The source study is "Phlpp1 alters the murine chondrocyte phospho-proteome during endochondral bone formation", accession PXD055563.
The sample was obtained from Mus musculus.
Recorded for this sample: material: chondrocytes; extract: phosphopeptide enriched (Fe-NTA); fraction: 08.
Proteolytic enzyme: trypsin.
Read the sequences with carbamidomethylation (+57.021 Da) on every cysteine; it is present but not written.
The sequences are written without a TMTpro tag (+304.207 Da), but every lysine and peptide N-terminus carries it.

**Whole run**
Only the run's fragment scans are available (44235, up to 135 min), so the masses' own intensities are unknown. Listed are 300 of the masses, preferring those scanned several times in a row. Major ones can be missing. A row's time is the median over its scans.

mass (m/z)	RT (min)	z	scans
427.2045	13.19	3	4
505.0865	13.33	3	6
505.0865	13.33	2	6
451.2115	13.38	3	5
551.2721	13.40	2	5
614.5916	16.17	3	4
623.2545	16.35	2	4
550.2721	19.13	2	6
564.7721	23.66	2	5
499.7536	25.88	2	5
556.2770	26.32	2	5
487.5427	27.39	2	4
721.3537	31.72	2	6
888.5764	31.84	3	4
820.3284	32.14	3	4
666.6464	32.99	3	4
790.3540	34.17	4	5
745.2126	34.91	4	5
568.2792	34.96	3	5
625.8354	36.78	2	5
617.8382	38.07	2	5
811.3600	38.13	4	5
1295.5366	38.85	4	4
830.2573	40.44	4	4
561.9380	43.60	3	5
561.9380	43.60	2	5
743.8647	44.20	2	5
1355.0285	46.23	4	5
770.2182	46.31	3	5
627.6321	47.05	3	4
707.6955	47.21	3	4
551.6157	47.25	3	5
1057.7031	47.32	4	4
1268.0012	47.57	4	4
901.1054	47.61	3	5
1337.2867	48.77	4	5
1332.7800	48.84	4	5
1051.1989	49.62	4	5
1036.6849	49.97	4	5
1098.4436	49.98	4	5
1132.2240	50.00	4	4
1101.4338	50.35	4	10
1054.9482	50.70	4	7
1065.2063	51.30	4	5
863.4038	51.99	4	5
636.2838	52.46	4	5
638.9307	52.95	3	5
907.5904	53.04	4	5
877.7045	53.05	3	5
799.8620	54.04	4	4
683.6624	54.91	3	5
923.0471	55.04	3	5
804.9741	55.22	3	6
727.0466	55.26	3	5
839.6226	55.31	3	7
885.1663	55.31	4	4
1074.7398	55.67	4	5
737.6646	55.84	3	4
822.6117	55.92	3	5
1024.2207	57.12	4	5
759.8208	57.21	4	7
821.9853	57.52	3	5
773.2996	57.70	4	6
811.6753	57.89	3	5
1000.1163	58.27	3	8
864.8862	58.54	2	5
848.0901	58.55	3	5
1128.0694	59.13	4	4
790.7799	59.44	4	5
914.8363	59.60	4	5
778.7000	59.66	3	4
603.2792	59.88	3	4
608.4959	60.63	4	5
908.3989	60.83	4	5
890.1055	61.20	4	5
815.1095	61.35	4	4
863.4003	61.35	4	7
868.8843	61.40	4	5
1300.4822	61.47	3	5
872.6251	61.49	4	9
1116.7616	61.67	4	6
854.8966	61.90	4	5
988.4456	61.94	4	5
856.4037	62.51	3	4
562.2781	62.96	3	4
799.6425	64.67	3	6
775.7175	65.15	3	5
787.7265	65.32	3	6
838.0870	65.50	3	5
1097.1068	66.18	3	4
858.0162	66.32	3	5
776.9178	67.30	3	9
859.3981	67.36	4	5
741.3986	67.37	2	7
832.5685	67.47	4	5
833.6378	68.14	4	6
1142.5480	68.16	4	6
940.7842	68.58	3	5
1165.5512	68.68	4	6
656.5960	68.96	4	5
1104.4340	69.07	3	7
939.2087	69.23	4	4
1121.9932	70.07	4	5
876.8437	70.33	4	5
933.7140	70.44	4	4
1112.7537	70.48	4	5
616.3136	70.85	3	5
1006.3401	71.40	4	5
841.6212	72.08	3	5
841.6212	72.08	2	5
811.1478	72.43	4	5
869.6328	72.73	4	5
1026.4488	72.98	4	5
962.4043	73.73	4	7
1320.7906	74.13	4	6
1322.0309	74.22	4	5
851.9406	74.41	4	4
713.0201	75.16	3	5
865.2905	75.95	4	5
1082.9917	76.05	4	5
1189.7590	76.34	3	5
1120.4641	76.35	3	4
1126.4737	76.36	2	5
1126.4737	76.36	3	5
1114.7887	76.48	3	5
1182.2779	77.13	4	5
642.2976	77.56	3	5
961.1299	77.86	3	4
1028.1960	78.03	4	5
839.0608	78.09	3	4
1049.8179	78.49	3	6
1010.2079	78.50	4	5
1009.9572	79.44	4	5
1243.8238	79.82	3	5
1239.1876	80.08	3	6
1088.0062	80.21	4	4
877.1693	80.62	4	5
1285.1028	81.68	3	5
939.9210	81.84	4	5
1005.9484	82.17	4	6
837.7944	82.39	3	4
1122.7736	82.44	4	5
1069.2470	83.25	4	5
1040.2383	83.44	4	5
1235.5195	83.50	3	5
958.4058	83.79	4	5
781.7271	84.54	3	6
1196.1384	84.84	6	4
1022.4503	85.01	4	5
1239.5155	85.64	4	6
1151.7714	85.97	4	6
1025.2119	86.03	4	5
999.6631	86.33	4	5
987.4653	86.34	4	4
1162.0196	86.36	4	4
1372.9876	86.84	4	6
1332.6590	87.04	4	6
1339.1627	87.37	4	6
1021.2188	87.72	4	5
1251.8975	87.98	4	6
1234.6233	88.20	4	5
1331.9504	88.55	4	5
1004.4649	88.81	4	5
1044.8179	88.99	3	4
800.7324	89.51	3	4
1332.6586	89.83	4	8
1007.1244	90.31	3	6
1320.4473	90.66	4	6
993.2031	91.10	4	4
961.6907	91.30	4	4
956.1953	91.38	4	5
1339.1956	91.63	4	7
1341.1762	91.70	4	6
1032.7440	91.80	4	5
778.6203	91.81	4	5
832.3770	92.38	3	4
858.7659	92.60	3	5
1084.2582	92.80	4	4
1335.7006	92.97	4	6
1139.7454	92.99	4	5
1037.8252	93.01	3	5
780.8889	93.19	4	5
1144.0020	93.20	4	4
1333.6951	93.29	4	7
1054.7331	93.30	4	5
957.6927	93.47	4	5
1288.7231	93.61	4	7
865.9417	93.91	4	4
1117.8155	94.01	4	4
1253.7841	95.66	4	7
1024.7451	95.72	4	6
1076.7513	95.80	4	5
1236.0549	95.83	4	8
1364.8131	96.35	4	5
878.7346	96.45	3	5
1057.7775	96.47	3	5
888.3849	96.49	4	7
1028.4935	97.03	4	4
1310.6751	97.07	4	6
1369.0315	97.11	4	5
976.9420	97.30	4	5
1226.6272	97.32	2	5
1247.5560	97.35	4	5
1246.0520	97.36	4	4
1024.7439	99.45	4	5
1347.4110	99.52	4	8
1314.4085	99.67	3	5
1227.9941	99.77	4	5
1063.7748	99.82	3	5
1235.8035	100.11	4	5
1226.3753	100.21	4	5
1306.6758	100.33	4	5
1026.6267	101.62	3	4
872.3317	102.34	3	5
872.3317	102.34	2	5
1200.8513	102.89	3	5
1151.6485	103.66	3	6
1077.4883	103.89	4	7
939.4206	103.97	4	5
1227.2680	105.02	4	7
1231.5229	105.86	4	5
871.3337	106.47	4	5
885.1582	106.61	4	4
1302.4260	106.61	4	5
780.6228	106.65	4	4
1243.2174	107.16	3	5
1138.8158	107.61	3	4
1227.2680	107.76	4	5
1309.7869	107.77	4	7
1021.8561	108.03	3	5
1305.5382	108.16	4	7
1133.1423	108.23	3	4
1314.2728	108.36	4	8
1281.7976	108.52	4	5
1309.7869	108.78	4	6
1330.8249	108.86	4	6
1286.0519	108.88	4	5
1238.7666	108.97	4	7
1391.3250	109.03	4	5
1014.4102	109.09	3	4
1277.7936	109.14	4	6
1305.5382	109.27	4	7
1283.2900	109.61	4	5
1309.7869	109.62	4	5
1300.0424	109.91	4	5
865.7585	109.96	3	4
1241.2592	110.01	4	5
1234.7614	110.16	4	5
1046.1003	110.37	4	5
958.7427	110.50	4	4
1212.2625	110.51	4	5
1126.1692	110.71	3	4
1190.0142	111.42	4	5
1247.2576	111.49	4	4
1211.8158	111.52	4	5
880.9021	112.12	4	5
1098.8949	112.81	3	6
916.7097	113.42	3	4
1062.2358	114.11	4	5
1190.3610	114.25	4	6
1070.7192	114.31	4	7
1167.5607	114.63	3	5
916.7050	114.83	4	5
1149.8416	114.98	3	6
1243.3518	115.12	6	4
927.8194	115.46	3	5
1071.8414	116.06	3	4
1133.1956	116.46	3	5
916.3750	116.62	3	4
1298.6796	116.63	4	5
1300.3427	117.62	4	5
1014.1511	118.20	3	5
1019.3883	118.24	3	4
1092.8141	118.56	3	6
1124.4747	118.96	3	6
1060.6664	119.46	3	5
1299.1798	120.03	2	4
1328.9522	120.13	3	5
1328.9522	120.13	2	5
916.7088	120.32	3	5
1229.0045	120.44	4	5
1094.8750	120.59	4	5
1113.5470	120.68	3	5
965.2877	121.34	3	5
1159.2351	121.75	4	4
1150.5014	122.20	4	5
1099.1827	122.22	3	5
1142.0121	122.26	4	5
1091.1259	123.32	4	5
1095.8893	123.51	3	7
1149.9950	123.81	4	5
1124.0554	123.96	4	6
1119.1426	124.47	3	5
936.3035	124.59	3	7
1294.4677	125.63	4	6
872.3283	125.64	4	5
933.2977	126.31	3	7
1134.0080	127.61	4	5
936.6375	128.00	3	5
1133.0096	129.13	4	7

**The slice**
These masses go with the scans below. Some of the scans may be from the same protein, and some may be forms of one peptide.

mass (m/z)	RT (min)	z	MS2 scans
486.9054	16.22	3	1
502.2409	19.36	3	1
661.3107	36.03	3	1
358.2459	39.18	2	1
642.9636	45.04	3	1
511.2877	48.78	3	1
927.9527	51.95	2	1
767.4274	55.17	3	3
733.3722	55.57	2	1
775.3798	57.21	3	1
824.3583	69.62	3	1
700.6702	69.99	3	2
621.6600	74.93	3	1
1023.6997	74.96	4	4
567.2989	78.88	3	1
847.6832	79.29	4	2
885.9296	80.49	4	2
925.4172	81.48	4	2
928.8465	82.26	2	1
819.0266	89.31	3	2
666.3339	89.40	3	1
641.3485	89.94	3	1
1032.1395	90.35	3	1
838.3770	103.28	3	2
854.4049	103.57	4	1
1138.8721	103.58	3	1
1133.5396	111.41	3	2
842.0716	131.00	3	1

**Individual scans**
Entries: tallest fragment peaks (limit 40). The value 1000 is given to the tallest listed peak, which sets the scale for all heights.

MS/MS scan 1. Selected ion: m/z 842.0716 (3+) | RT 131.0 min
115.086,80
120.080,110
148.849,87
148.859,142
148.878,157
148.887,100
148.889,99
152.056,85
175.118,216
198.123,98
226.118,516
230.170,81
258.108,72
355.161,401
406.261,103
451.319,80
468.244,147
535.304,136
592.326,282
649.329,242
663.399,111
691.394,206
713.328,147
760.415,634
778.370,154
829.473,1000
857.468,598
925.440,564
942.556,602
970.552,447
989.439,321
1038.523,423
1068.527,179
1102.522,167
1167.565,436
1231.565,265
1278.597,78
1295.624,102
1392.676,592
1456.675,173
Candidate: TEGVS[Phospho]PIPQEIFEYLM[Oxidation]DR, confident, 99%
Source protein: Peregrin (Brpf1, B2RRD7)
Fragment ions: 120.08 imm F, 175.12 y1, 355.16 internal-PQE, 406.26 b1, 468.24 internal-IPQE, 535.30 b2, 592.33 b3, 649.33 y5-CH4SO, 663.40 a4, 691.39 b4, 713.33 y5, 760.42 b5-H3PO4, 778.37 y6-CH4SO, 857.47 b6-H3PO4, 925.44 y7-CH4SO, 970.55 b7-H3PO4, 989.44 y7, 1038.52 y8-CH4SO, 1068.53 b7, 1102.52 y8, 1167.57 y9-CH4SO, 1231.57 y9, 1295.62 y10-CH4SO, 1392.68 y11-CH4SO, 1456.68 y11

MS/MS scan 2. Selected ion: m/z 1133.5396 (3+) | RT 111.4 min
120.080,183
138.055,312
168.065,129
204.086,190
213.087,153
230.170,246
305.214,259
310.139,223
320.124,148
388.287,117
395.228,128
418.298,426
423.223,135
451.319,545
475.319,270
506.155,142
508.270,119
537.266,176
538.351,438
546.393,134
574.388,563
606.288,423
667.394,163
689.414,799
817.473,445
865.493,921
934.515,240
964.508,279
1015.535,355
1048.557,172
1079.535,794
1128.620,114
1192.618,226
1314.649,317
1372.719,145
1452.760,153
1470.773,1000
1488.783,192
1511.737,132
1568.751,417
Candidate: LGVDQM[Oxidation]DLFGDMSTPPDLNS[Phospho]PTESK, confident, 98%
Source protein: Disabled homolog 2 (Dab2, P98078)
Fragment ions: 120.08 imm F, 213.09 internal-PD, 305.21 whole tag, 310.14 internal-PPD, 320.12 internal-FGD, 418.30 b1, 423.22 internal-PPDL, 451.32 y1, 475.32 b2, 506.16 internal-DQM[Oxidation]D, 537.27 internal-PPDLN, 538.35 y2, 546.39 a3, 574.39 b3, 667.39 y3, 689.41 b4, 817.47 b5, 865.49 y5, 934.52 y6-H3PO4, 964.51 b6, 1015.54 b7-CH4SO, 1048.56 y7-H3PO4, 1079.54 b7, 1128.62 b8-CH4SO, 1192.62 b8, 1470.77 y11-H3PO4, 1511.74 b11, 1568.75 y11

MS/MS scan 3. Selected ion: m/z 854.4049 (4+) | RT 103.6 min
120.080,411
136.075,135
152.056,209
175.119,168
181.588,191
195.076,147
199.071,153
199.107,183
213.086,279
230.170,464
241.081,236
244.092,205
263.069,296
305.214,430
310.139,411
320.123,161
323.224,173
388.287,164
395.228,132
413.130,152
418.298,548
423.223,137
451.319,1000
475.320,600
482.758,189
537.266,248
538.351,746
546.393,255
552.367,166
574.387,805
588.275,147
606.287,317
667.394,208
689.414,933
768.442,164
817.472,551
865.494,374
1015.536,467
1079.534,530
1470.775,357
Against scan 2, the neutral mass is about 15.99 Da heavier. The peaks in common include scan 2's b3, b4, b5, b7, y1, y2, y3 and y5.
Candidate: LGVDQM[Oxidation]DLFGDM[Oxidation]STPPDLNS[Phospho]PTESK, probable, 85%; or LGVDQM[Oxidation]DLFGDM[Oxidation]ST[Phospho]PPDLNSPTESK, unlikely, 10%
The doubt is over which residue is modified.
Source protein: Disabled homolog 2 (Dab2, P98078)
Fragment ions, assuming the first: 120.08 imm F, 199.11 internal-TP, 213.09 internal-PD, 244.09 internal-DQ, 263.07 internal-M[Oxidation]D, 305.21 whole tag, 310.14 internal-PPD, 320.12 internal-FGD, 418.30 b1, 423.22 internal-PPDL, 451.32 y1, 475.32 b2, 537.27 internal-PPDLN, 538.35 y2, 546.39 a3, 574.39 b3, 667.39 y3, 689.41 b4, 768.44 y4, 817.47 b5, 865.49 y5, 1015.54 b7-CH4SO, 1079.53 b7, 1470.78 y11-H3PO4

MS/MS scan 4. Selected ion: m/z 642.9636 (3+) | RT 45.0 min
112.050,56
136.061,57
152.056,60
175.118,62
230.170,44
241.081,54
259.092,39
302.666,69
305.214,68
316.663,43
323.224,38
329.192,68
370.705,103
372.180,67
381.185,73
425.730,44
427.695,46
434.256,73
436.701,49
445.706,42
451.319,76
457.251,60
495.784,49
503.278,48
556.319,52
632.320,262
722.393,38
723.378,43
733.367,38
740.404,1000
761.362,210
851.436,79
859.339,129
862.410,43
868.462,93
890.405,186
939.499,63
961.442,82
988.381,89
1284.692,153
Candidate: ES[Phospho]EEEAQPSVQGPR, confident, 99%
Source protein: DNA mismatch repair protein Msh6 (Msh6, P54276)
Fragment ions: 175.12 y1, 241.08 internal-EE-H2O, 259.09 internal-EE, 305.21 whole tag, 329.19 y3, 370.71 y7^2, 425.73 y8-H2O^2, 434.26 b1, 457.25 y4, 503.28 b2-H3PO4, 556.32 y5, 632.32 b3-H3PO4, 722.39 y7-H2O, 723.38 y7-NH3, 740.40 y7, 761.36 b4-H3PO4, 851.44 y8-NH3, 859.34 b4, 868.46 y8, 890.41 b5-H3PO4, 939.50 y9, 961.44 b6-H3PO4, 988.38 b5

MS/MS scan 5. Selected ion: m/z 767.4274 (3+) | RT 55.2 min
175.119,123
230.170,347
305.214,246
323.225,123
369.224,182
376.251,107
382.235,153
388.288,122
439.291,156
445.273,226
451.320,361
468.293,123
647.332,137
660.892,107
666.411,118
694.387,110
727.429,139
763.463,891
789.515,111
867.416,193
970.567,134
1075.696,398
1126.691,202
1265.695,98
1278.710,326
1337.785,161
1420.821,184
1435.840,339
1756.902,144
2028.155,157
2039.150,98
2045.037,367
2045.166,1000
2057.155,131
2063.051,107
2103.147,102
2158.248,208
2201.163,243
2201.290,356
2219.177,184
Candidate: KAS[Phospho]LSSSSTPQSK, likely, 75%; or something else, unlikely, 25%
Source protein: Disabled homolog 2 (Dab2, P98078), if the peptide is right
Fragment ions: 305.21 whole tag, 382.24 y4^2, 439.29 b3-H3PO4^2, 451.32 y1, 666.41 y3, 763.46 y4

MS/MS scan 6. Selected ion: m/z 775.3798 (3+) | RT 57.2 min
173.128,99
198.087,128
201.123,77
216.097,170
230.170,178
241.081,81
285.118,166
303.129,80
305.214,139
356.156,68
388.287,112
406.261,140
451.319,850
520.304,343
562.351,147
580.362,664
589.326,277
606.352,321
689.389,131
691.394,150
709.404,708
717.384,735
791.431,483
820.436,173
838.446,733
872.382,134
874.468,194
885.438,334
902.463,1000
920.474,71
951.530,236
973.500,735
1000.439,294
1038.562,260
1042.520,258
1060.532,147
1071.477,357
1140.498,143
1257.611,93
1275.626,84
Candidate: TNS[Phospho]QGQASQSLEEEK, confident, 99%
Source protein: Abscission/NoCut checkpoint regulator (Zfyve19, Q9DAZ9)
Fragment ions: 173.13 internal-SL-CO, 198.09 internal-SQ-H2O, 201.12 internal-SL, 216.10 internal-SQ, 285.12 internal-SQS-H2O, 303.13 internal-SQS, 305.21 whole tag, 406.26 b1, 451.32 y1, 520.30 b2, 562.35 y2-H2O, 580.36 y2, 589.33 b3-H3PO4, 691.39 y3-H2O, 709.40 y3, 717.38 b4-H3PO4, 820.44 y4-H2O, 838.45 y4, 872.38 b5, 902.46 b6-H3PO4, 951.53 y5, 973.50 b7-H3PO4, 1000.44 b6, 1038.56 y6, 1060.53 b8-H3PO4, 1071.48 b7, 1140.50 b8-H2O, 1275.63 b10-H3PO4

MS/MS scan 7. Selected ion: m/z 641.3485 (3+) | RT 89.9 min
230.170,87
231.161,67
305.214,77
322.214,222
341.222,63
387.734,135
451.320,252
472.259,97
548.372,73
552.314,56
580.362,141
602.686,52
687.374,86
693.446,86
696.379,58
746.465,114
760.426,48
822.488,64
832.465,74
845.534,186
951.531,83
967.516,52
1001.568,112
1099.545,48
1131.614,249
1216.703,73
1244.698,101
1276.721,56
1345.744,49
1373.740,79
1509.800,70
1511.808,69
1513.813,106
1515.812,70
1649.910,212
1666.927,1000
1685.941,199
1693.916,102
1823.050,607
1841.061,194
Candidate: RIS[Phospho]MVEELEK, confident, 99%
Source protein: Lysine--tRNA ligase (Kars1, Q99MN1)
Fragment ions: 231.16 b1^2, 305.21 whole tag, 322.21 b3-H3PO4^2, 387.73 b4-H3PO4^2, 451.32 y1, 580.36 y2, 687.37 b9-H3PO4^2, 693.45 y3, 822.49 y4, 951.53 y5, 1131.61 b7-H3PO4, 1244.70 b8-H3PO4, 1373.74 b9-H3PO4

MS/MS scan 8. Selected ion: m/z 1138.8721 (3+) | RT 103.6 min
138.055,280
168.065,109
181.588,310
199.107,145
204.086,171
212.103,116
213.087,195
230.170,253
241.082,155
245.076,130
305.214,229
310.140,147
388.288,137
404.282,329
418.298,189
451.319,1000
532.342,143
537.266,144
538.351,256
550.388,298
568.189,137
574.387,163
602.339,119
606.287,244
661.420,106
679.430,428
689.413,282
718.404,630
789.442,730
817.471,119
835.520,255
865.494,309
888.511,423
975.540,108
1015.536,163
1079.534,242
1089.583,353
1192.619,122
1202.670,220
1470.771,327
The same neutral mass as scan 3, at another charge and at about the same time. Shared peaks include that scan's b1, b3, b4, b5, b7, y1, y2 and y5.
Candidate: LGVDQM[Oxidation]DLFGDM[Oxidation]STPPDLNS[Phospho]PTESK, probable, 85%; or something else, unlikely, 15%
Source protein: Disabled homolog 2 (Dab2, P98078)
Fragment ions: 305.21 whole tag, 310.14 internal-PPD, 418.30 b1, 451.32 y1, 537.27 internal-PPDLN, 538.35 y2, 574.39 b3, 661.42 a4, 689.41 b4, 817.47 b5, 865.49 y5, 1015.54 b7-CH4SO, 1079.53 b7, 1192.62 b8, 1470.77 y11-H3PO4

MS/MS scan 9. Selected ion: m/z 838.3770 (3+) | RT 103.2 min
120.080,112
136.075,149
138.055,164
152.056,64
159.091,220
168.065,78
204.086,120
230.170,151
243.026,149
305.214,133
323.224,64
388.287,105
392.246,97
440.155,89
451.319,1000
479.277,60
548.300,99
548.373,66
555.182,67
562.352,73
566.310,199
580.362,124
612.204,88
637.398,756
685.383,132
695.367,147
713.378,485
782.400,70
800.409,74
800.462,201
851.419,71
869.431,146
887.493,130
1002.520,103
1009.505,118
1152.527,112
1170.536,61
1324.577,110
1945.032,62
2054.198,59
Candidate: SSSFSS[Phospho]WDDGADSYWK, confident, 98%
Source protein: ADP-ribosylation factor GTPase-activating protein 3 (Arfgap3, Q9D8S3)
Fragment ions: 120.08 imm F, 136.08 imm Y, 159.09 imm W, 305.21 whole tag, 392.25 b1, 451.32 y1, 479.28 b2, 548.30 b3-H2O, 566.31 b3, 637.40 y2, 685.38 a4, 695.37 b4-H2O, 713.38 b4, 782.40 b5-H2O, 800.41 b5, 800.46 y3, 869.43 b6-H3PO4, 887.49 y4, 1002.52 y5, 1170.54 b8-H3PO4

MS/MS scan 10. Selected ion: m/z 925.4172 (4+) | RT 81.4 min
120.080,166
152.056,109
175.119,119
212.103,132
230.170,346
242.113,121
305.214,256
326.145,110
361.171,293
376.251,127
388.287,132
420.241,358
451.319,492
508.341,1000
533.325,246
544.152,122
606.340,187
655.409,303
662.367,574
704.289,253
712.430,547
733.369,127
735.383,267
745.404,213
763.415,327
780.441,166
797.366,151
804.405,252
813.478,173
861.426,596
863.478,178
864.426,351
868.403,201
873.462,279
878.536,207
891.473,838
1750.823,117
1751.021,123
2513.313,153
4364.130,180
Candidate: DLETQPNNEEENSDS[Phospho]PDTGLDSNTGFGK, possible, 55%; or DLETQPNNEEENSDSPDTGLDS[Phospho]NTGFGK, unlikely, 15%; or DLETQPNNEEENS[Phospho]DSPDTGLDSNTGFGK, unlikely, 15%; or DLETQPNNEEENSDSPDT[Phospho]GLDSNTGFGK, unlikely, 5%
The doubt is over which residue is modified.
Source protein: RNA-binding region-containing protein 3 (Rnpc3, Q3UZ01)
Fragment ions, assuming the first: 120.08 imm F, 212.10 internal-PN, 305.21 whole tag, 326.15 internal-PNN, 420.24 b1, 451.32 y1, 508.34 y2, 533.33 b2, 655.41 y3, 662.37 b3, 712.43 y4, 745.40 b4-H2O, 763.42 b4, 813.48 y5, 863.48 a5, 873.46 b5-H2O, 891.47 b5

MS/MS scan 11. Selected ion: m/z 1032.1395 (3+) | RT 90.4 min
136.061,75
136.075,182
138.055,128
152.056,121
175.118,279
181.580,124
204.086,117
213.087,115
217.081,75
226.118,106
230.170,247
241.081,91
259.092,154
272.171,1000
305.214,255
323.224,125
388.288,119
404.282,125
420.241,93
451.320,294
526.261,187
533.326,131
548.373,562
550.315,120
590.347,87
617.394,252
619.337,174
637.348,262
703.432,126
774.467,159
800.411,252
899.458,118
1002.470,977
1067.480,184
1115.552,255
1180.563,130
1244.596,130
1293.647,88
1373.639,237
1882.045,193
Candidate: SASSYSDIEEIAT[Phospho]PDSSAPSS[Phospho]PK, unlikely, 35%; or SASSYSDIEEIATPDS[Phospho]SAPSS[Phospho]PK, unlikely, 30%; or SASSYSDIEEIATPDSS[Phospho]APSS[Phospho]PK, unlikely, 30%
The doubt is over which residue is modified.
Source protein: Neuron navigator 1 (Nav1, Q8CH77)
Fragment ions, assuming the first: 136.08 imm Y, 213.09 internal-PD, 241.08 internal-EE-H2O, 259.09 internal-EE, 305.21 whole tag, 451.32 y1, 548.37 y2, 550.32 b3, 617.39 y3-H3PO4, 619.34 b4-H2O, 637.35 b4, 800.41 b5, 899.46 y5, 1002.47 b7, 1115.55 b8, 1244.60 b9, 1373.64 b10

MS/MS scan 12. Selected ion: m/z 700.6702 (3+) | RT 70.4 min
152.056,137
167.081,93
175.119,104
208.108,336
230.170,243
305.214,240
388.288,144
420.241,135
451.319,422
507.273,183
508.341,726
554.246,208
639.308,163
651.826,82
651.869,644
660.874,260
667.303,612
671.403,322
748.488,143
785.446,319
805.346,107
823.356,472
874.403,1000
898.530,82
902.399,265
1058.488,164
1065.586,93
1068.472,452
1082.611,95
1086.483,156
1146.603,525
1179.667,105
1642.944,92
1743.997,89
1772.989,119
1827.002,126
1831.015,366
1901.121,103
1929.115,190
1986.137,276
Candidate: DSCSS[Phospho]PPSLNYGK, probable, 85%; or DSCS[Phospho]SPPSLNYGK, unlikely, 15%
The doubt is over which residue is modified.
Source protein: Protein Shroom2 (Shroom2, A2ALU4)
Fragment ions, assuming the first: 305.21 whole tag, 420.24 b1, 451.32 y1, 507.27 b2, 508.34 y2, 639.31 a3, 667.30 b3, 671.40 y3, 785.45 y4, 823.36 b5-H3PO4, 898.53 y5, 1065.59 y7-NH3, 1082.61 y7, 1179.67 y8

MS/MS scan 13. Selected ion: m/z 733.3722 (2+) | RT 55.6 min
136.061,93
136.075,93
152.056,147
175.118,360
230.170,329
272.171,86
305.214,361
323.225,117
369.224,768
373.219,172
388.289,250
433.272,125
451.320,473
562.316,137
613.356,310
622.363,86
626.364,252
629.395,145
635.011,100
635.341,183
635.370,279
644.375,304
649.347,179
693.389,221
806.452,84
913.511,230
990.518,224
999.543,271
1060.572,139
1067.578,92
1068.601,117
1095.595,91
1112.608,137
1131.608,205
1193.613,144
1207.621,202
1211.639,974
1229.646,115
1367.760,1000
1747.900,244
Candidate: QESPGIT[Phospho]PPR, confident, 99%
Source protein: Proliferation marker protein Ki-67 (Mki67, E9PVX6)
Fragment ions: 175.12 y1, 272.17 y2, 305.21 whole tag, 369.22 y3, 433.27 b1, 562.32 b2, 622.36 y6-H3PO4, 649.35 b3, 806.45 y8-H3PO4, 999.54 b7-H3PO4

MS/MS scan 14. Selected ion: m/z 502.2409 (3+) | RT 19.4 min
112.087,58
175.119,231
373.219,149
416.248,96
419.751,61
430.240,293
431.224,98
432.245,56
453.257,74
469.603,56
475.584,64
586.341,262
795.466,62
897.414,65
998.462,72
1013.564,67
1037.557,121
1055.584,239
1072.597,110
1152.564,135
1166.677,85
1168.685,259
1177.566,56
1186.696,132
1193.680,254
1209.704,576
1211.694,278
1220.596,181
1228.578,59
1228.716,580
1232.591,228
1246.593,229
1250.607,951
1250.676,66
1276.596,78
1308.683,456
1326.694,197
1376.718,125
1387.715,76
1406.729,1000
Candidate: S[Phospho]TGSSDRPSAR, possible, 40%; or ST[Phospho]GSSDRPSAR, unlikely, 15%; or STGS[Phospho]SDRPSAR, unlikely, 15%; or STGSS[Phospho]DRPSAR, unlikely, 15%
The doubt is over which residue is modified.
Source protein: ADP-ribosylation factor GTPase-activating protein 3 (Arfgap3, Q9D8S3)
Fragment ions, assuming the first: 112.09 imm R-NH3, 175.12 y1, 430.24 y4, 586.34 y5

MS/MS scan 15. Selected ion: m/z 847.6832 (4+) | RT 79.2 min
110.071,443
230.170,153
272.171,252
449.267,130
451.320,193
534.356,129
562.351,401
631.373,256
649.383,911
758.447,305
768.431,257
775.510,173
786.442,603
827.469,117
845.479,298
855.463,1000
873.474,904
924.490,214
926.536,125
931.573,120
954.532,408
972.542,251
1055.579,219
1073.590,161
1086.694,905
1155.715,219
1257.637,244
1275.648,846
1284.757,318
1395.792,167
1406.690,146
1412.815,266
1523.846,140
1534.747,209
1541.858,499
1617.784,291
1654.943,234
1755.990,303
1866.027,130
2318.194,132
Candidate: SGISHSVTSDMQTIEQES[Phospho]PTLAKPR, confident, 99%
Source protein: ADP-ribosylation factor GTPase-activating protein 3 (Arfgap3, Q9D8S3)
Fragment ions: 110.07 imm H, 272.17 y2, 449.27 b2, 534.36 a3, 562.35 b3, 631.37 b4-H2O, 649.38 b4, 758.45 a5, 768.43 b5-H2O, 775.51 y4, 786.44 b5, 845.48 a6, 855.46 b6-H2O, 873.47 b6, 954.53 b7-H2O, 972.54 b7, 1055.58 b8-H2O, 1073.59 b8, 1086.69 y7, 1155.72 y8-H3PO4, 1257.64 b10-H2O, 1275.65 b10, 1284.76 y9-H3PO4, 1406.69 b11, 1412.82 y10-H3PO4, 1534.75 b12, 1541.86 y11-H3PO4, 1617.78 b13-H2O, 1654.94 y12-H3PO4, 1755.99 y13-H3PO4, 2318.19 y18-H3PO4

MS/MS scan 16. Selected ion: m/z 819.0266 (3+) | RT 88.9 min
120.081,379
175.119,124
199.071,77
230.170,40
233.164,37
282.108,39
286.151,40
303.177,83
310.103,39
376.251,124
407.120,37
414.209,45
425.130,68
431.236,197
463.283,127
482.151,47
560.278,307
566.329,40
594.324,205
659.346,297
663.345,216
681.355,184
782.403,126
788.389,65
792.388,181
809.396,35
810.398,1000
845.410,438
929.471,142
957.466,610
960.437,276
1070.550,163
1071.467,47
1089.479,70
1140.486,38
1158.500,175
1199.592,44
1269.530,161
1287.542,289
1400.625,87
Candidate: ASMSEFLES[Phospho]EDGEVEQQR, confident, 99%
Source protein: Polycomb protein Suz12 (Suz12, Q80U70)
Fragment ions: 120.08 imm F, 175.12 y1, 286.15 y2-NH3, 303.18 y2, 376.25 b1, 414.21 y3-NH3, 431.24 y3, 463.28 b2, 560.28 y4, 566.33 a3, 594.32 b3, 659.35 y5, 663.35 b4-H2O, 681.36 b4, 782.40 a5, 788.39 y6, 792.39 b5-H2O, 810.40 b5, 845.41 y7, 929.47 a6, 957.47 b6, 960.44 y8, 1070.55 b7, 1071.47 y9-H2O, 1089.48 y9, 1158.50 y10-H3PO4, 1199.59 b8, 1287.54 y11-H3PO4, 1400.63 y12-H3PO4

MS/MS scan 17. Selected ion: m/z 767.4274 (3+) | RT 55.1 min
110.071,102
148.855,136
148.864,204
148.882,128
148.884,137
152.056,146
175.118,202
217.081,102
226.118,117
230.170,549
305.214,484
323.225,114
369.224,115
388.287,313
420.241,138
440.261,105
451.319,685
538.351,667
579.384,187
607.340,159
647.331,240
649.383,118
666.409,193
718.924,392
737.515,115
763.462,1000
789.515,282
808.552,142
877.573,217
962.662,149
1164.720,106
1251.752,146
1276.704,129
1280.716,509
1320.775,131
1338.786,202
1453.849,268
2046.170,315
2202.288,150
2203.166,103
Candidate: KAS[Phospho]LSSSSTPQSK, unlikely, 25%; or KASLS[Phospho]SSSTPQSK, unlikely, 25%; or KASLSS[Phospho]SSTPQSK, unlikely, 15%; or KASLSSS[Phospho]STPQSK, unlikely, 10%; or something else, unlikely, 25%
The doubt is over which residue is modified.
Source protein: Disabled homolog 2 (Dab2, P98078), if the peptide is right
Fragment ions, assuming the first: 305.21 whole tag, 451.32 y1, 538.35 y2, 649.38 y3-NH3, 666.41 y3, 737.52 b1, 763.46 y4, 808.55 b2, 877.57 b3-H3PO4, 1164.72 b6-H3PO4, 1251.75 b7-H3PO4, 1338.79 b8-H3PO4

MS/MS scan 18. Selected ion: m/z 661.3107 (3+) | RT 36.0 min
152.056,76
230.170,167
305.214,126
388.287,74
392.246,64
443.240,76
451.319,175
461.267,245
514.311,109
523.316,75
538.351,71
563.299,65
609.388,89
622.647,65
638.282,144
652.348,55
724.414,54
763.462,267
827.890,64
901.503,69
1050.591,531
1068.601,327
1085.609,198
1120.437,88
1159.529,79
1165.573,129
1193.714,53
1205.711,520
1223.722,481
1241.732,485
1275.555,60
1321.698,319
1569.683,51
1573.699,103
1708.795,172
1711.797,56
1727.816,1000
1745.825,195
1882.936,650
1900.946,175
Candidate: ERPES[Phospho]CDDASK, probable, 90%
Source protein: Neuron navigator 1 (Nav1, Q8CH77)
Fragment ions: 305.21 whole tag, 443.24 b5-H3PO4^2, 451.32 y1, 538.35 y2, 609.39 y3, 638.28 b8-H3PO4^2, 724.41 y4, 1275.56 b8-H3PO4

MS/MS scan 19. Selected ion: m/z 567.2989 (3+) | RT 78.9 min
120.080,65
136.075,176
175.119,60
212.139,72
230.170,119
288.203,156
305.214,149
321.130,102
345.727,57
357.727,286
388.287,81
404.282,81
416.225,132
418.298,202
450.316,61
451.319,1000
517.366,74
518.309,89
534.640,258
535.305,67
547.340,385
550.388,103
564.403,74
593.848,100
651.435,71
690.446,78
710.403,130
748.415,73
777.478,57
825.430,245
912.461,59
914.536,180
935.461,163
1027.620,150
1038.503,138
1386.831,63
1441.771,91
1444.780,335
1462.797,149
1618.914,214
Candidate: LEYDSGS[Phospho]LK, probable, 90%
Source protein: Neuron navigator 1 (Nav1, Q8CH77)
Fragment ions: 136.08 imm Y, 305.21 whole tag, 345.73 y4-H3PO4^2, 418.30 b1, 451.32 y1, 534.64 p-H3PO4^3, 547.34 b2, 564.40 y2, 690.45 y4-H3PO4, 710.40 b3, 777.48 y5-H3PO4, 825.43 b4, 912.46 b5, 1038.50 b7-H3PO4

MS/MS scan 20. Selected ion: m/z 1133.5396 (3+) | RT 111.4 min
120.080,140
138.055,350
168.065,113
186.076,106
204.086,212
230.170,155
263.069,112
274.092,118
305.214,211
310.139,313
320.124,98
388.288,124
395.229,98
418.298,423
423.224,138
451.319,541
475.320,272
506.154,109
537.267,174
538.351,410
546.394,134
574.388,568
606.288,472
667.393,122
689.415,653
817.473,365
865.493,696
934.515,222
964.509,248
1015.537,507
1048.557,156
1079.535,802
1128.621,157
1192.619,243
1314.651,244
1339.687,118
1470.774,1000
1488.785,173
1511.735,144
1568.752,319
Same precursor as scan 2 and at about the same time. The peaks in common include that scan's b7, b8, b11, y1, y2, y3, y5 and y11.
Candidate: LGVDQM[Oxidation]DLFGDMSTPPDLNS[Phospho]PTESK, confident, 98%
Source protein: Disabled homolog 2 (Dab2, P98078)
Fragment ions: 120.08 imm F, 263.07 internal-M[Oxidation]D, 305.21 whole tag, 310.14 internal-PPD, 320.12 internal-FGD, 418.30 b1, 423.22 internal-PPDL, 451.32 y1, 475.32 b2, 506.15 internal-DQM[Oxidation]D, 537.27 internal-PPDLN, 538.35 y2, 546.39 a3, 574.39 b3, 667.39 y3, 689.42 b4, 817.47 b5, 865.49 y5, 934.52 y6-H3PO4, 964.51 b6, 1015.54 b7-CH4SO, 1048.56 y7-H3PO4, 1079.54 b7, 1128.62 b8-CH4SO, 1192.62 b8, 1339.69 b9, 1470.77 y11-H3PO4, 1511.74 b11, 1568.75 y11

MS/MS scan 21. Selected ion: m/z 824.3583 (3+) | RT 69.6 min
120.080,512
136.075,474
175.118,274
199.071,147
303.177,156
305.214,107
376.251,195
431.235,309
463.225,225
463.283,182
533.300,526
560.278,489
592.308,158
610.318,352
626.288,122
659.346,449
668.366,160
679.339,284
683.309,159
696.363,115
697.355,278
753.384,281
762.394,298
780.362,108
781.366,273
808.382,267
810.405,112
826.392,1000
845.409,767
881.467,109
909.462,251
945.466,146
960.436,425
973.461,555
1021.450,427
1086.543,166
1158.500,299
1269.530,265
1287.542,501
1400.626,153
Against scan 16, this peptide measures about 16.00 Da heavier. The peaks in common include scan 16's b2, y1, y2, y3, y4, y5, y7 and y8. Moved by the same mass: scan 16's b3 to 610.32, b4 to 697.36, b5 to 826.39, b6 to 973.46, b7 to 1086.54.
Candidate: ASM[Oxidation]SEFLES[Phospho]EDGEVEQQR, confident, 99%
Source protein: Polycomb protein Suz12 (Suz12, Q80U70)
Fragment ions: 120.08 imm F, 175.12 y1, 303.18 y2, 305.21 whole tag, 376.25 b1, 431.24 y3, 463.28 b2, 560.28 y4, 592.31 b3-H2O, 610.32 b3, 659.35 y5, 679.34 b4-H2O, 697.36 b4, 762.39 b5-CH4SO, 808.38 b5-H2O, 826.39 b5, 845.41 y7, 909.46 b6-CH4SO, 945.47 a6, 960.44 y8, 973.46 b6, 1086.54 b7, 1158.50 y10-H3PO4, 1287.54 y11-H3PO4, 1400.63 y12-H3PO4

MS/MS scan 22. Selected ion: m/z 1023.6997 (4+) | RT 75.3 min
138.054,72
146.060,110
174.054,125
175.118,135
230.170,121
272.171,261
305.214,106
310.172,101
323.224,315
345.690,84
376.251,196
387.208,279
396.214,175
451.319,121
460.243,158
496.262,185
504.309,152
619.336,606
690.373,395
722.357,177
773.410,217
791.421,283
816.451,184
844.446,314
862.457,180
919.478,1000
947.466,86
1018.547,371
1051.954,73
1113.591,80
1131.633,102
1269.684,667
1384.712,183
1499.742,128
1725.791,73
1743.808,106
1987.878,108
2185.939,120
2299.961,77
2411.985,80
Candidate: AAGDDEAMFIDENFCTALEY[Phospho]GLPPTAGWGM[Oxidation]GIDR as its M+1 isotope, possible, 40%; or something else, possible, 60%
Source protein: Lysine--tRNA ligase (Kars1, Q99MN1), if the peptide is right
Fragment ions: 175.12 y1, 305.21 whole tag, 376.25 b1, 504.31 b3, 619.34 b4, 722.36 y14^2

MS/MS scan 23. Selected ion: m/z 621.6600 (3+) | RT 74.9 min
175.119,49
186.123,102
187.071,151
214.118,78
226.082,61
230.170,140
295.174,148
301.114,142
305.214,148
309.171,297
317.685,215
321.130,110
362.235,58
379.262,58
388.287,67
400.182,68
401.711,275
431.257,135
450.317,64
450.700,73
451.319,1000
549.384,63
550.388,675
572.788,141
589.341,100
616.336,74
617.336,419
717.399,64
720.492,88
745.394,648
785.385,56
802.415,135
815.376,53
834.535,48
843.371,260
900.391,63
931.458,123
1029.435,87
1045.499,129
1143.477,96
Candidate: GS[Phospho]WQGENVAVK, confident, 99%
Source protein: Activin receptor type-1 (Acvr1, P37172)
Fragment ions: 186.12 internal-NV-CO, 187.07 internal-GE, 214.12 internal-NV, 301.11 internal-GEN, 305.21 whole tag, 362.24 b1, 400.18 internal-GENV, 431.26 b2-H3PO4, 451.32 y1, 550.39 y2, 617.34 b3-H3PO4, 720.49 y4, 745.39 b4-H3PO4, 802.42 b5-H3PO4, 815.38 a4, 834.54 y5, 843.37 b4, 900.39 b5, 931.46 b6-H3PO4, 1029.44 b6, 1045.50 b7-H3PO4, 1143.48 b7

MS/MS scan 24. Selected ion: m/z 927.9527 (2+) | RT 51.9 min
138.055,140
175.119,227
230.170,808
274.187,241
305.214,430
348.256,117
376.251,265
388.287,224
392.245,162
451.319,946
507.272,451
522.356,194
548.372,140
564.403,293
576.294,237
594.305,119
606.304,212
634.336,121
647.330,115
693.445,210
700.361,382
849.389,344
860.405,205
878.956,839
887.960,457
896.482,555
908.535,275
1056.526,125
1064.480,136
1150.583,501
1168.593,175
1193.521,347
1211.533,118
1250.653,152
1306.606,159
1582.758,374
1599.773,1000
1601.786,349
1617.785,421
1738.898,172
Candidate: SDSAS[Phospho]DSQEIK, probable, 95%
Source protein: Glycylpeptide N-tetradecanoyltransferase 2 (Nmt2, O70311)
Fragment ions: 305.21 whole tag, 392.25 b1, 451.32 y1, 507.27 b2, 564.40 y2, 576.29 b3-H2O, 594.31 b3, 647.33 b4-H2O, 693.45 y3, 849.39 b6-H3PO4, 878.96 p-H3PO4^2, 908.54 y5, 1064.48 b8-H3PO4, 1193.52 b9-H3PO4, 1250.65 y9-H3PO4, 1306.61 b10-H3PO4

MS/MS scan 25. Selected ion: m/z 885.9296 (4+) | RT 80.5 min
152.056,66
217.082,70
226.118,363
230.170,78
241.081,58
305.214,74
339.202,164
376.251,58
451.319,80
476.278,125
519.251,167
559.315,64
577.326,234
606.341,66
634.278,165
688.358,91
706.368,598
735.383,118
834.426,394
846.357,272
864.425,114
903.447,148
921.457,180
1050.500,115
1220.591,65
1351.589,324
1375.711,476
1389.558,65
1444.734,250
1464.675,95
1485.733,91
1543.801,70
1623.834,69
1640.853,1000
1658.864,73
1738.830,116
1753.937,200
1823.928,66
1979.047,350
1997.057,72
Candidate: GNTEQSEEGDLPQLPVS[Phospho]PKPDDEQSR, confident, 99%
Source protein: AT-rich interactive domain-containing protein 5A (Arid5a, Q3U108)
Fragment ions: 217.08 internal-SE, 226.12 internal-PQ, 305.21 whole tag, 339.20 internal-LPQ, 476.28 b2, 519.25 y4, 559.32 b3-H2O, 577.33 b3, 634.28 y5, 688.36 y9^2, 706.37 b4, 834.43 b5, 846.36 y7, 903.45 b6-H2O, 921.46 b6, 1050.50 b7, 1351.59 b10, 1375.71 y9, 1444.73 y10-H3PO4, 1464.68 b11, 1543.80 y11-H3PO4, 1640.85 y12-H3PO4, 1738.83 y12, 1753.94 y13-H3PO4, 1979.05 y15-H3PO4

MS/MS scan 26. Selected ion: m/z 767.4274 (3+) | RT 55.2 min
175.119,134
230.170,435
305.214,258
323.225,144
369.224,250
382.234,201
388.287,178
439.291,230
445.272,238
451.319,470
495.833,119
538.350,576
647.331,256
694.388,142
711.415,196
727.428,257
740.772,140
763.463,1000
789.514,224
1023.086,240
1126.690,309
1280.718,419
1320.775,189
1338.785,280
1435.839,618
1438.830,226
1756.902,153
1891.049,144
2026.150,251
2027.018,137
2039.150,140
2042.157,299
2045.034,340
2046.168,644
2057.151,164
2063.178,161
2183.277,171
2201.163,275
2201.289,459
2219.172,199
Candidate: KAS[Phospho]LSSSSTPQSK, confident, 99%
Source protein: Disabled homolog 2 (Dab2, P98078)
Fragment ions: 305.21 whole tag, 382.23 y4^2, 439.29 b3-H3PO4^2, 451.32 y1, 495.83 b4-H3PO4^2, 538.35 y2, 763.46 y4, 1338.79 b8-H3PO4

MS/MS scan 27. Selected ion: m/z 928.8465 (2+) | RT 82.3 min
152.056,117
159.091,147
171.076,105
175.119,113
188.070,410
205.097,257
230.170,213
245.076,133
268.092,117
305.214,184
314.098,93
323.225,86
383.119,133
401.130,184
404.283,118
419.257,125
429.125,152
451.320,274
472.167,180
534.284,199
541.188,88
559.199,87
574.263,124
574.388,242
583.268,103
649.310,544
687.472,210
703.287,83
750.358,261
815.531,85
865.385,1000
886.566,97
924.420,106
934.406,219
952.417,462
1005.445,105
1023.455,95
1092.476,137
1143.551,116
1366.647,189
Candidate: NDDTDSAS[Phospho]TDDMW, probable, 90%; or NDDTDSAST[Phospho]DDMW, unlikely, 10%
The doubt is over which residue is modified.
Source protein: Protein phosphatase 1A (Ppm1a, P49443)
Fragment ions, assuming the first: 159.09 imm W, 205.10 y1, 305.21 whole tag, 419.26 b1, 534.28 b2, 649.31 b3, 750.36 b4, 865.39 b5, 924.42 a6, 934.41 b6-H2O, 952.42 b6, 1005.45 b7-H2O, 1023.46 b7, 1092.48 b8-H3PO4

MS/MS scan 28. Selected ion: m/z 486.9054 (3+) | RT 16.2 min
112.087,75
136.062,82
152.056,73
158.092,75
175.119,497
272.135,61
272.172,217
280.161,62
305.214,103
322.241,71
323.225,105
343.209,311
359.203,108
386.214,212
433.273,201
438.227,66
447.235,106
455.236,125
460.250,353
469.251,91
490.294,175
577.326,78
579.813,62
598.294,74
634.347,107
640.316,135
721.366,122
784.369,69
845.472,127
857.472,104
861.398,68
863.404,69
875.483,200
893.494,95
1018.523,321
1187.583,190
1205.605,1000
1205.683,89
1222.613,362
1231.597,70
Candidate: GASSREGS[Phospho]PAR, probable, 95%
Source protein: BAG family molecular chaperone regulator 3 (Bag3, Q9JLV1)
Fragment ions: 112.09 imm R-NH3, 158.09 y1-NH3, 175.12 y1, 305.21 whole tag, 343.21 y3, 433.27 b2, 438.23 b6-NH3^2, 469.25 y5-H3PO4, 598.29 y6-H3PO4, 1018.52 b8-H3PO4

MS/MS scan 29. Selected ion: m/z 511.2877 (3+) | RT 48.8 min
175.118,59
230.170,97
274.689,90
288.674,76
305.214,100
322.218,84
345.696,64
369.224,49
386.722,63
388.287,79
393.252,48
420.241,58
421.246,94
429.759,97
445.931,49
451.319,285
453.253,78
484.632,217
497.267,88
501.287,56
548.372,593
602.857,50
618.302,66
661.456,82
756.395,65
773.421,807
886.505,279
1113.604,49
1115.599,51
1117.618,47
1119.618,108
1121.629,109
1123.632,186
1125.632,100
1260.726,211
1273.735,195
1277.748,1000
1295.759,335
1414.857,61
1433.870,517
Candidate: DRNT[Phospho]LPK, confident, 99%
Source protein: Neuron navigator 1 (Nav1, Q8CH77) (or a close relative)
Fragment ions: 274.69 y2^2, 288.67 b2^2, 305.21 whole tag, 345.70 b3^2, 420.24 b1, 451.32 y1, 548.37 y2, 661.46 y3, 773.42 b4-H3PO4, 886.51 b5-H3PO4

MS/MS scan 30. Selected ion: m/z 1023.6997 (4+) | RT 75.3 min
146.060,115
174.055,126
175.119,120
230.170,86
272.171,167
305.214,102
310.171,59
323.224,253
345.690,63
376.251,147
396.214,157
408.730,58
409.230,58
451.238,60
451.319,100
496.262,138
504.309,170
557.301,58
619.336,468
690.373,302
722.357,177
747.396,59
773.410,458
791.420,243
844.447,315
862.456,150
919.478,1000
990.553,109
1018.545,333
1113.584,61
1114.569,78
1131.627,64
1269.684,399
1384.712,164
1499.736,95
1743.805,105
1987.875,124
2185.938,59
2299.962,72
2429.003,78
Candidate: no confident match

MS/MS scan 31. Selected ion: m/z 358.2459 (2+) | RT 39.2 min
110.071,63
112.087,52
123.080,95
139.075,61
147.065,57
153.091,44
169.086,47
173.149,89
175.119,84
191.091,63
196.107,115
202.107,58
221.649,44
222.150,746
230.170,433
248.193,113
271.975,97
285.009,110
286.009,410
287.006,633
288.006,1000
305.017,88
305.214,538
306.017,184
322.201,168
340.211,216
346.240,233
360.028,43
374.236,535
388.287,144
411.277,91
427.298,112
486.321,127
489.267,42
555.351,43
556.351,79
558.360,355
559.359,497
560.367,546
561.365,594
Candidate: no peptide assigned

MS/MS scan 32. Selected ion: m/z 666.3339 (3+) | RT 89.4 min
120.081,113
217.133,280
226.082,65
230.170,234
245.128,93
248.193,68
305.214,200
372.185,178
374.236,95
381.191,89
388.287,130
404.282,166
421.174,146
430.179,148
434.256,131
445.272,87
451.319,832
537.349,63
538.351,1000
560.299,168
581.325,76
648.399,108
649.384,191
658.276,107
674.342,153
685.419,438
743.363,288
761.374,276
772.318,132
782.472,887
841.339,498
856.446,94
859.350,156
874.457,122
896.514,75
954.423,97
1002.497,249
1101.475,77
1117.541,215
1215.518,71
Candidate: S[Phospho]ADNSLENPFSK, confident, 99%
Source protein: Disabled homolog 2 (Dab2, P98078)
Fragment ions: 120.08 imm F, 217.13 internal-PF-CO, 245.13 internal-PF, 305.21 whole tag, 445.27 b2-H3PO4, 451.32 y1, 538.35 y2, 560.30 b3-H3PO4, 658.28 b3, 674.34 b4-H3PO4, 685.42 y3, 761.37 b5-H3PO4, 772.32 b4, 782.47 y4, 841.34 b5-H2O, 859.35 b5, 874.46 b6-H3PO4, 896.51 y5, 954.42 b6-H2O, 1101.48 b7, 1117.54 b8-H3PO4, 1215.52 b8

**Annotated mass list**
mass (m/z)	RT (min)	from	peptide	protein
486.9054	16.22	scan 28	GASSREGS[Phospho]PAR	Bag3
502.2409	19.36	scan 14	S[Phospho]TGSSDRPSAR (site uncertain)	Arfgap3
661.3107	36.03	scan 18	ERPES[Phospho]CDDASK	Nav1
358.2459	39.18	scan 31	unknown	-
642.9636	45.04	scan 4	ES[Phospho]EEEAQPSVQGPR	Msh6
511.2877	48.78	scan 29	DRNT[Phospho]LPK	Nav1 (or a close relative)
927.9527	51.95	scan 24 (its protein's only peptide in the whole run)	SDSAS[Phospho]DSQEIK	Nmt2 (rests on one peptide)
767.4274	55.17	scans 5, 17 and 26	KAS[Phospho]LSSSSTPQSK	Dab2
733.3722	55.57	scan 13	QESPGIT[Phospho]PPR	Mki67
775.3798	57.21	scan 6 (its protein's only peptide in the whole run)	TNS[Phospho]QGQASQSLEEEK	Zfyve19 (rests on one peptide)
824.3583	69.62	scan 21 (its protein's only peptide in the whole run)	ASM[Oxidation]SEFLES[Phospho]EDGEVEQQR	Suz12 (rests on one peptide)
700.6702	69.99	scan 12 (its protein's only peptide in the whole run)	DSCSS[Phospho]PPSLNYGK (site uncertain)	Shroom2 (rests on one peptide)
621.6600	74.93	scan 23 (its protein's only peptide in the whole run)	GS[Phospho]WQGENVAVK	Acvr1 (rests on one peptide)
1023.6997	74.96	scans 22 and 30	AAGDDEAMFIDENFCTALEY[Phospho]GLPPTAGWGM[Oxidation]GIDR as its M+1 isotope (only a guess)	Kars1, if the peptide is right
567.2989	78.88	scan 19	LEYDSGS[Phospho]LK	Nav1
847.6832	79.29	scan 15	SGISHSVTSDMQTIEQES[Phospho]PTLAKPR	Arfgap3
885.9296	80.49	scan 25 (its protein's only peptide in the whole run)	GNTEQSEEGDLPQLPVS[Phospho]PKPDDEQSR	Arid5a (rests on one peptide)
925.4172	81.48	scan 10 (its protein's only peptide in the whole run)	DLETQPNNEEENSDS[Phospho]PDTGLDSNTGFGK (site uncertain)	Rnpc3 (rests on one peptide)
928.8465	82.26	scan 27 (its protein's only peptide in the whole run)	NDDTDSAS[Phospho]TDDMW (site uncertain)	Ppm1a (rests on one peptide)
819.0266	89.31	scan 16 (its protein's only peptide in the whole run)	ASMSEFLES[Phospho]EDGEVEQQR	Suz12 (rests on one peptide)
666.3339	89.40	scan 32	S[Phospho]ADNSLENPFSK	Dab2
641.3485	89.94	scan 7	RIS[Phospho]MVEELEK	Kars1
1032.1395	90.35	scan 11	SASSYSDIEEIAT[Phospho]PDSSAPSS[Phospho]PK (site uncertain)	Nav1
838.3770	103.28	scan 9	SSSFSS[Phospho]WDDGADSYWK	Arfgap3
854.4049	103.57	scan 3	LGVDQM[Oxidation]DLFGDM[Oxidation]STPPDLNS[Phospho]PTESK (site uncertain)	Dab2
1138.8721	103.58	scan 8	LGVDQM[Oxidation]DLFGDM[Oxidation]STPPDLNS[Phospho]PTESK	Dab2
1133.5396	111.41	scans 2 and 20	LGVDQM[Oxidation]DLFGDMSTPPDLNS[Phospho]PTESK	Dab2
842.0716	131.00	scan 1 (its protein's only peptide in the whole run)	TEGVS[Phospho]PIPQEIFEYLM[Oxidation]DR	Brpf1 (rests on one peptide)

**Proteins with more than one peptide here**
- Scans 2, 3, 8, 20, 26 and 32: 3 peptides of Disabled homolog 2 (Dab2, P98078). These scans cover residues 208-232, 321-333 and 727-738 of its 766 residues. Scans 5 and 17 may belong here too.
- Scans 9, 14 and 15: 3 peptides of ADP-ribosylation factor GTPase-activating protein 3 (Arfgap3, Q9D8S3). These scans cover residues 314-338, 372-387 and 400-410 of its 523 residues.
- Scans 11, 18, 19 and 29: 4 peptides of Neuron navigator 1 (Nav1, Q8CH77). These scans cover residues 487-495, 506-516, 937-943 and 1231-1253 of its 1875 residues. 1 of the peptides could also come from a close relative.